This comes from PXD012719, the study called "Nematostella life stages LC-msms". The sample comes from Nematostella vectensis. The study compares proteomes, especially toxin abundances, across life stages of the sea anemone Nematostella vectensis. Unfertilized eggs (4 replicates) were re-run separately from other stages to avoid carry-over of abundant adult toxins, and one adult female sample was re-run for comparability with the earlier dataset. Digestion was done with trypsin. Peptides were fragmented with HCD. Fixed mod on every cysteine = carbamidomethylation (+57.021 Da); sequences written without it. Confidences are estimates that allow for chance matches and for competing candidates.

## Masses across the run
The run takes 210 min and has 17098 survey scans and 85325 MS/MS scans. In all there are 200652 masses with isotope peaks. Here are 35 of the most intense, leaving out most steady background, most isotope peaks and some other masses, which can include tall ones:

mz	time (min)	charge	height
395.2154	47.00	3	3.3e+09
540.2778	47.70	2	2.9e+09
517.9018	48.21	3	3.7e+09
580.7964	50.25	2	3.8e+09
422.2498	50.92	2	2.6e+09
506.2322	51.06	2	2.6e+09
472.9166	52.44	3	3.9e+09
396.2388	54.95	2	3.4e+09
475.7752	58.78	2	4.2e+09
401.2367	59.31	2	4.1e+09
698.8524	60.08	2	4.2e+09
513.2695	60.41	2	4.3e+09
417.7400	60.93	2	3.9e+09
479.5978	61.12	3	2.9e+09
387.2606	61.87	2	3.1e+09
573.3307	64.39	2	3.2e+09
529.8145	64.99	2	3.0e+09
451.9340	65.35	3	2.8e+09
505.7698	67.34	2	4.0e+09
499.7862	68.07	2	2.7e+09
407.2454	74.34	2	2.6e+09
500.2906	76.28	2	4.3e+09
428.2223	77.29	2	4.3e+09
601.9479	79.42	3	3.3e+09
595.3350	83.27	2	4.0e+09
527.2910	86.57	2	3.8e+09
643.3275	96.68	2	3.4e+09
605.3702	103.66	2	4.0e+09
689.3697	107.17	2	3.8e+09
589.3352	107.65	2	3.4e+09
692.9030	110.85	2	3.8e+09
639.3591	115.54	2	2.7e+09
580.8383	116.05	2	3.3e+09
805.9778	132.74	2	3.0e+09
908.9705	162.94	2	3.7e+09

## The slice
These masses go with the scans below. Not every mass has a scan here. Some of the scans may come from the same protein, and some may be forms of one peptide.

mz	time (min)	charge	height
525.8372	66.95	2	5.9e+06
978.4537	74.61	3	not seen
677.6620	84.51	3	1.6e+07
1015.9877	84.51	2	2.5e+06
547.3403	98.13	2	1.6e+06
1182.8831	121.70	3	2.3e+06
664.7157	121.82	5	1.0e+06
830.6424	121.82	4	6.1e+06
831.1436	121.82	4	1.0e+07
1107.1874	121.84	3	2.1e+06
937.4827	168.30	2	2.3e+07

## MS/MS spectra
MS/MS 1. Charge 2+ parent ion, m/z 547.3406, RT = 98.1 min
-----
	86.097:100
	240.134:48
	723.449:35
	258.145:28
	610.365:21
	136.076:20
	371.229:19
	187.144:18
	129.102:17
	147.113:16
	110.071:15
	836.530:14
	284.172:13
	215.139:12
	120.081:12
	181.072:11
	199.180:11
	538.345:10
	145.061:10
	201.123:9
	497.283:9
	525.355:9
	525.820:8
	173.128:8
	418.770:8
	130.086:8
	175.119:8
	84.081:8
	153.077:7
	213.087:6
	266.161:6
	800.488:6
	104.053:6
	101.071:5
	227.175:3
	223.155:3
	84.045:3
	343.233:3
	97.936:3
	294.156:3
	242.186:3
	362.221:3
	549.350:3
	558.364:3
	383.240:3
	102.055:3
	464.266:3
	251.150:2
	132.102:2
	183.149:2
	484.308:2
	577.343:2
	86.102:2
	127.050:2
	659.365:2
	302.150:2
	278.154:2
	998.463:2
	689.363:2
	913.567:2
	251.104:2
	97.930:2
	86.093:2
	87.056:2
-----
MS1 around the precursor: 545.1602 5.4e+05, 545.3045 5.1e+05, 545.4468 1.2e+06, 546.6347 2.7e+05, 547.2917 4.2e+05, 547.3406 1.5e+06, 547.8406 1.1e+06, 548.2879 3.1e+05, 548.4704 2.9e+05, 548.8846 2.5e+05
What it could be:
1) (+43.01)-TLILLNVHK (90%)
Protein: DOMON domain-containing protein (NEMVEDRAFT_v1g93717, A7RU62)
Annotated peaks: K-17 immonium = 84.081, L/I immonium = 86.097, N immonium = 87.056, H immonium = 110.071, y1-18 = 129.102, y1-17 = 130.086, b1 = 145.061, y1 = 147.113, LI-28 internal = 199.180, LI internal = 227.175, b2-18 = 240.134, b2 = 258.145, y2-18 = 266.161, y2 = 284.172, a3 = 343.233, b3 = 371.229, y3 = 383.240, y7^2 = 418.770, b4 = 484.308, y4 = 497.283, y5 = 610.365, y6 = 723.449, y7 = 836.530

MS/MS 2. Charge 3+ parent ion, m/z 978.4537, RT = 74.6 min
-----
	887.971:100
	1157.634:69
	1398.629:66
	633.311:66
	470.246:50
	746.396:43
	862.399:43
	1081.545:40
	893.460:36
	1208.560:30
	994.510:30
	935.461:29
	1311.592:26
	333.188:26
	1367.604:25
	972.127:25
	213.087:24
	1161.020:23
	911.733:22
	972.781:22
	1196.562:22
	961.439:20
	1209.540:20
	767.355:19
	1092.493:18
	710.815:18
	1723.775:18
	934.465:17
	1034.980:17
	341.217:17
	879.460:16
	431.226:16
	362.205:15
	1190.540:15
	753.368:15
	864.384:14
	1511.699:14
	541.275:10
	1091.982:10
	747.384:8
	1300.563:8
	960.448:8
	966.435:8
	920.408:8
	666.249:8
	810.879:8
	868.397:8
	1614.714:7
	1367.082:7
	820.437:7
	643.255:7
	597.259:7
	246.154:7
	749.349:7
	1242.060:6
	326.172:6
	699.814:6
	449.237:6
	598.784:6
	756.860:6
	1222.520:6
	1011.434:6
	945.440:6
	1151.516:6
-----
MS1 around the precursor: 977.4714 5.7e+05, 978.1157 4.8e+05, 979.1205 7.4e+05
What it could be:
1) VVYSYHDTKDPDISDDSTFLYHSAR as its M+2 isotope (99%)
Protein: DOMON domain-containing protein (NEMVEDRAFT_v1g93717, A7RU62)
Annotated peaks: DP internal = 213.087, y2 = 246.154, PDI internal = 326.172, y3 = 333.188, b3 = 362.205, b4-18 = 431.226, b4 = 449.237, y4 = 470.246, y9^2 = 541.275, y10^2 = 598.784, y5 = 633.311, PDISDD internal = 643.255, y12^2 = 699.814, b12^2 = 710.815, y6 = 746.396, b6 = 749.349, b13^2 = 767.355, b14^2 = 810.879, y15^2 = 862.399, b7 = 864.384, b15^2 = 868.397, y7 = 893.460, y23^3 = 911.733, precursor-17^3 = 972.127, y8 = 994.510, b18-17^2 = 1011.434, y9 = 1081.545, y19^2 = 1091.982, y19^2 isotope = 1092.493, y20-18^2 = 1151.516, b10-18 = 1190.540, y10 = 1196.562, b10 = 1208.560, y21^2 = 1242.060, y11 = 1311.592, y23^2 = 1367.082, y12 = 1398.629, y13 = 1511.699, y15 = 1723.775

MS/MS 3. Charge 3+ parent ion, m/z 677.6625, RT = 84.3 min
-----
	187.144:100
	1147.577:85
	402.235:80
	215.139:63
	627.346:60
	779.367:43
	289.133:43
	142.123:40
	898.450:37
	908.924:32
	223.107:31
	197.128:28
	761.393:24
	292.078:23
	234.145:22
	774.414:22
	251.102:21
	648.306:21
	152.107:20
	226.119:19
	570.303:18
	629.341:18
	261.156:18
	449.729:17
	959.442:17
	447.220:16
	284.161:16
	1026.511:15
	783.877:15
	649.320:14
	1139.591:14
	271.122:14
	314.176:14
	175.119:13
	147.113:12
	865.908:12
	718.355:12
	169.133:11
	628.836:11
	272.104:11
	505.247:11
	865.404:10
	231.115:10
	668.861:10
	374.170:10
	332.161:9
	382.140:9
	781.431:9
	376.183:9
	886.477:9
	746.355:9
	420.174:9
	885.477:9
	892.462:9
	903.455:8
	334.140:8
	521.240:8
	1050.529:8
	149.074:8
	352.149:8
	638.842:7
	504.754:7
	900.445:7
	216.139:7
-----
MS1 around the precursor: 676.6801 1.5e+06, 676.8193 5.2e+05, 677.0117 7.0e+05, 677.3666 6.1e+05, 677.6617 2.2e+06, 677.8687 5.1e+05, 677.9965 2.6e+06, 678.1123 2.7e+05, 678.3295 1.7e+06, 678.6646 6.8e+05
What it could be:
1) LTSYMCKPFEFPQPASK (99%)
Protein: DOMON domain-containing protein (NEMVEDRAFT_v1g93717, A7RU62)
Annotated peaks: y1 = 147.113, a2 = 187.144, b2-18 = 197.128, b2 = 215.139, SY-28 internal = 223.107, PQ internal = 226.119, y2 = 234.145, SY internal = 251.102, b3-18 = 284.161, CK internal = 289.133, MC internal = 292.078, y6^2 = 314.176, TSY-18 internal = 334.140, TSY internal = 352.149, PFE internal = 374.170, SYM internal = 382.140, y4 = 402.235, MCK internal = 420.174, b4-18 = 447.220, PFEF internal = 521.240, y6 = 627.346, y12^2 = 718.355, PFEFPQ internal = 746.355, y7 = 774.414, y13^2 = 783.877, y14^2 = 865.404, y14^2 isotope = 865.908, y8 = 903.455, y15^2 = 908.924, y16^2 = 959.442, y9 = 1050.529, y10 = 1147.577

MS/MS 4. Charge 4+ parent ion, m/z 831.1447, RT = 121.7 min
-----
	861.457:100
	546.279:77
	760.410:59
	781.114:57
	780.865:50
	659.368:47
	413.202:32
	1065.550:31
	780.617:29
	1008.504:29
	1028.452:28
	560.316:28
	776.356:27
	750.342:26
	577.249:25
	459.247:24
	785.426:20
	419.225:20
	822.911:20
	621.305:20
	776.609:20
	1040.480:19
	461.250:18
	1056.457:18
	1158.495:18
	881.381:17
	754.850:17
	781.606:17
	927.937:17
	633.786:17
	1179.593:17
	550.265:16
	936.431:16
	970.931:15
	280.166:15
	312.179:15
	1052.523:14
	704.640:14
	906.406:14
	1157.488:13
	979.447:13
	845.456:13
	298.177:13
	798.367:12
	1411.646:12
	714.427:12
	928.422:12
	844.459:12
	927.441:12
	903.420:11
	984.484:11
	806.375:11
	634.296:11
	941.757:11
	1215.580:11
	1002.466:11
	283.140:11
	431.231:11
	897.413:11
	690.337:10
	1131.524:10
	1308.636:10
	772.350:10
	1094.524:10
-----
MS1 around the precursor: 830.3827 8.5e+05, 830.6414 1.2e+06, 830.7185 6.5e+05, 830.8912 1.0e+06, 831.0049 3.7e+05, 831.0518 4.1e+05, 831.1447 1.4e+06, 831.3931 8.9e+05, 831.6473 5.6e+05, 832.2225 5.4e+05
What it could be:
1) SLPSLDSSQDWHLLESSEENGFTTLSFHR as its M+2 isotope (98%)
Protein: DOMON domain-containing protein (NEMVEDRAFT_v1g93717, A7RU62)
Annotated peaks: b3-18 = 280.166, b3 = 298.177, y2 = 312.179, PSLD internal = 413.202, y7^2 = 431.231, y3 = 459.247, y4 = 546.279, y5 = 659.368, y6 = 760.410, y27^4 = 780.617, y27^4 isotope = 780.865, y27^4 2nd isotope = 781.114, y14^2 = 806.375, y7 = 861.457, y16^2 = 927.441, y16^2 isotope = 927.937, y27^3 = 1040.480, y9 = 1065.550, y10 = 1179.593, y11 = 1308.636, y24^2 = 1411.646

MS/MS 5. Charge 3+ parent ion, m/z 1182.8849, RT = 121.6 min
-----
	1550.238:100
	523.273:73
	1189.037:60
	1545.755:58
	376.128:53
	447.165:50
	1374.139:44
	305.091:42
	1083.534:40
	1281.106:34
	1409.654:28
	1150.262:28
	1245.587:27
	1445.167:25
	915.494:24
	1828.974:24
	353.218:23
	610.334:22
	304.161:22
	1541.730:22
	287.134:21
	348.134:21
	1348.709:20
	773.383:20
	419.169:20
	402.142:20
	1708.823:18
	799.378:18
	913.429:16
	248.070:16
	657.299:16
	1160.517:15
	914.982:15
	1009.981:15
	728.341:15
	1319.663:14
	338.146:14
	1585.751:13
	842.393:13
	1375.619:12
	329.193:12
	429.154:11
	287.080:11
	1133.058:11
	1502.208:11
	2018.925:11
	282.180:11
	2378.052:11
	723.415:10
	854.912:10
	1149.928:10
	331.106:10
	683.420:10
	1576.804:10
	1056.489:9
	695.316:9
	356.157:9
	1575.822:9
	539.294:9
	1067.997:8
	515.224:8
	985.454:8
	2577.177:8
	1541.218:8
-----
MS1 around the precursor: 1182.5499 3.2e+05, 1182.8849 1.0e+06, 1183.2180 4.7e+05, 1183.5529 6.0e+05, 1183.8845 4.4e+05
What it could be:
1) CSGAAPIAAWAIGGEDFYYPEHVGLAFGDGHGPR as its M+1 isotope (99%)
Protein: DOMON domain-containing protein (NEMVEDRAFT_v1g93717, A7RU62)
Annotated peaks: b2 = 248.070, API internal = 282.180, b3-18 = 287.080, SGAA internal = 287.134, b3 = 305.091, y3 = 329.193, a4 = 348.134, AAPI internal = 353.218, b4 = 376.128, a5 = 419.169, b5-18 = 429.154, b5 = 447.165, y5 = 523.273, PIAAW internal = 539.294, PIAAWA internal = 610.334, b7 = 657.299, y7 = 695.316, b8 = 728.341, y15^2 = 773.383, b9 = 799.378, y8 = 842.393, y16^2 = 854.912, y9 = 913.429, b10 = 985.454, y18^2 = 1009.981, b11 = 1056.489, y11 = 1083.534, y21^2 = 1160.517, y22^2 = 1189.037, y23^2 = 1245.587, y24^2 = 1281.106, y13 = 1319.663, y25^2 = 1374.139, y26^2 = 1409.654, y27^2 = 1445.167, y29-18^2 = 1541.218, y29-17^2 = 1541.730, y15 = 1545.755, y29^2 = 1550.238, y30^2 = 1585.751, y16 = 1708.823, y18 = 2018.925

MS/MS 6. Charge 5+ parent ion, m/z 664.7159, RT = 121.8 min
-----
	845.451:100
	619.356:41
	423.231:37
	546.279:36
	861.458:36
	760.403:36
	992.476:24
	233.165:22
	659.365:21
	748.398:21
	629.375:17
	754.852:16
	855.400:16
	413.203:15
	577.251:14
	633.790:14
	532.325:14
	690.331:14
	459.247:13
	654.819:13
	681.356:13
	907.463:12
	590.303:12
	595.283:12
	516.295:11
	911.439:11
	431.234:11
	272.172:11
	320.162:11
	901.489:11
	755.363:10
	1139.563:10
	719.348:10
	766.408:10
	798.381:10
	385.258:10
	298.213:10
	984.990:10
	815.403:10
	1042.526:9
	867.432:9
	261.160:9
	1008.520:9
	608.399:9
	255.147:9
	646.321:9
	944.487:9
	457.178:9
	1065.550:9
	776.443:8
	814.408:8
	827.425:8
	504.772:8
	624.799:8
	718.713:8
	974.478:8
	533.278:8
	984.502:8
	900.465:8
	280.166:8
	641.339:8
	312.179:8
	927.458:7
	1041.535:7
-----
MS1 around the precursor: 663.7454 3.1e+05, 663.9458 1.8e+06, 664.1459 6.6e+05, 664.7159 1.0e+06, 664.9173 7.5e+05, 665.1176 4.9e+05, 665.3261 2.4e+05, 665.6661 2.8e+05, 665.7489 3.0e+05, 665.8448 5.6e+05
What it could be:
1) SLPSLDSSQDWHLLESSEENGFTTLSFHR (90%)
Protein: DOMON domain-containing protein (NEMVEDRAFT_v1g93717, A7RU62)
Annotated peaks: b3-18 = 280.166, y2 = 312.179, PSLD internal = 413.203, y7^2 = 431.234, y3 = 459.247, y8^2 = 504.772, y9^2 = 533.278, y4 = 546.279, y10^2 = 590.303, y11^2 = 654.819, y5 = 659.365, y12^2 = 719.348, y6 = 760.403, y7 = 861.458, y8 = 1008.520, y9 = 1065.550

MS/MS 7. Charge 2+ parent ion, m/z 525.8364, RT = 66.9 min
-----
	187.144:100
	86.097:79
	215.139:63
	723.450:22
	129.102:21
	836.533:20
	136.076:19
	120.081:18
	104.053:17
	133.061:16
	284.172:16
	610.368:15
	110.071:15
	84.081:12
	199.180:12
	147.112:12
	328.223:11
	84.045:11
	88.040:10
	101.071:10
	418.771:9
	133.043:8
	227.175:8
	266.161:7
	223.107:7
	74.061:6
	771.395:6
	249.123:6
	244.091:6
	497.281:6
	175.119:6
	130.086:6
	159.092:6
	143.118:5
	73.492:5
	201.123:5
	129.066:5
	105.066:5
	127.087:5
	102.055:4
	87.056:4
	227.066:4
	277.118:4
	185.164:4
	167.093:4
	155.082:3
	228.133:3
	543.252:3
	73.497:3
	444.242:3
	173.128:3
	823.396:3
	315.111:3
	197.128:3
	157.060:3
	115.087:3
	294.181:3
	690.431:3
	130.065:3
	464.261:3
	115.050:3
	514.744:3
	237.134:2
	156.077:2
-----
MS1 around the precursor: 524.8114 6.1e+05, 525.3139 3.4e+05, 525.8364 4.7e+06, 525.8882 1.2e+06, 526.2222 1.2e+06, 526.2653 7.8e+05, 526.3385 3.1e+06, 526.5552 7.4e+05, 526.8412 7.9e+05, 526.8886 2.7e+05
Compared with scan 1, this peptide measures about 43.01 Da lighter. The peaks in common include scan 1's y1, y2, y4, y5, y6, y7 and y7^2. Moved by the same mass: that scan's b2 to 215.139, b3 to 328.223.
What it could be:
1) TLILLNVHK (99%)
Protein: DOMON domain-containing protein (NEMVEDRAFT_v1g93717, A7RU62)
Annotated peaks: a1 = 74.061, K-17 immonium = 84.081, L/I immonium = 86.097, N immonium = 87.056, H immonium = 110.071, y1-18 = 129.102, y1-17 = 130.086, y1 = 147.112, a2 = 187.144, b2-18 = 197.128, LI-28 internal = 199.180, b2 = 215.139, LI internal = 227.175, LN internal = 228.133, VH internal = 237.134, y2-18 = 266.161, y2 = 284.172, b3 = 328.223, y7^2 = 418.771, LNVH internal = 464.261, y4 = 497.281, y5 = 610.368, y6 = 723.450, y7 = 836.533

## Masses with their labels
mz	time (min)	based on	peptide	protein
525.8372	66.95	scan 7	TLILLNVHK	DOMON domain-containing protein (A7RU62)
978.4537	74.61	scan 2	VVYSYHDTKDPDISDDSTFLYHSAR as its M+2 isotope	DOMON domain-containing protein (A7RU62)
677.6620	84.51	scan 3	LTSYMCKPFEFPQPASK	DOMON domain-containing protein (A7RU62)
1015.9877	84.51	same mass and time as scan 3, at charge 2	LTSYMCKPFEFPQPASK	DOMON domain-containing protein (A7RU62)
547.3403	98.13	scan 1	(+43.01)-TLILLNVHK	DOMON domain-containing protein (A7RU62)
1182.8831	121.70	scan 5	CSGAAPIAAWAIGGEDFYYPEHVGLAFGDGHGPR as its M+1 isotope	DOMON domain-containing protein (A7RU62)
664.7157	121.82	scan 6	SLPSLDSSQDWHLLESSEENGFTTLSFHR	DOMON domain-containing protein (A7RU62)
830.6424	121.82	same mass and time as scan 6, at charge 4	SLPSLDSSQDWHLLESSEENGFTTLSFHR	DOMON domain-containing protein (A7RU62)
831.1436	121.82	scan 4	SLPSLDSSQDWHLLESSEENGFTTLSFHR as its M+2 isotope	DOMON domain-containing protein (A7RU62)
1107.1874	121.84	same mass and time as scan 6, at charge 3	SLPSLDSSQDWHLLESSEENGFTTLSFHR	DOMON domain-containing protein (A7RU62)
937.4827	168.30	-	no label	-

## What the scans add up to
- Scans 1, 2, 3, 4, 5, 6 and 7: 5 peptides of DOMON domain-containing protein (NEMVEDRAFT_v1g93717, A7RU62). These scans cover residues 69-97, 116-140, 144-152, 176-192 and 245-278 of its 456 residues.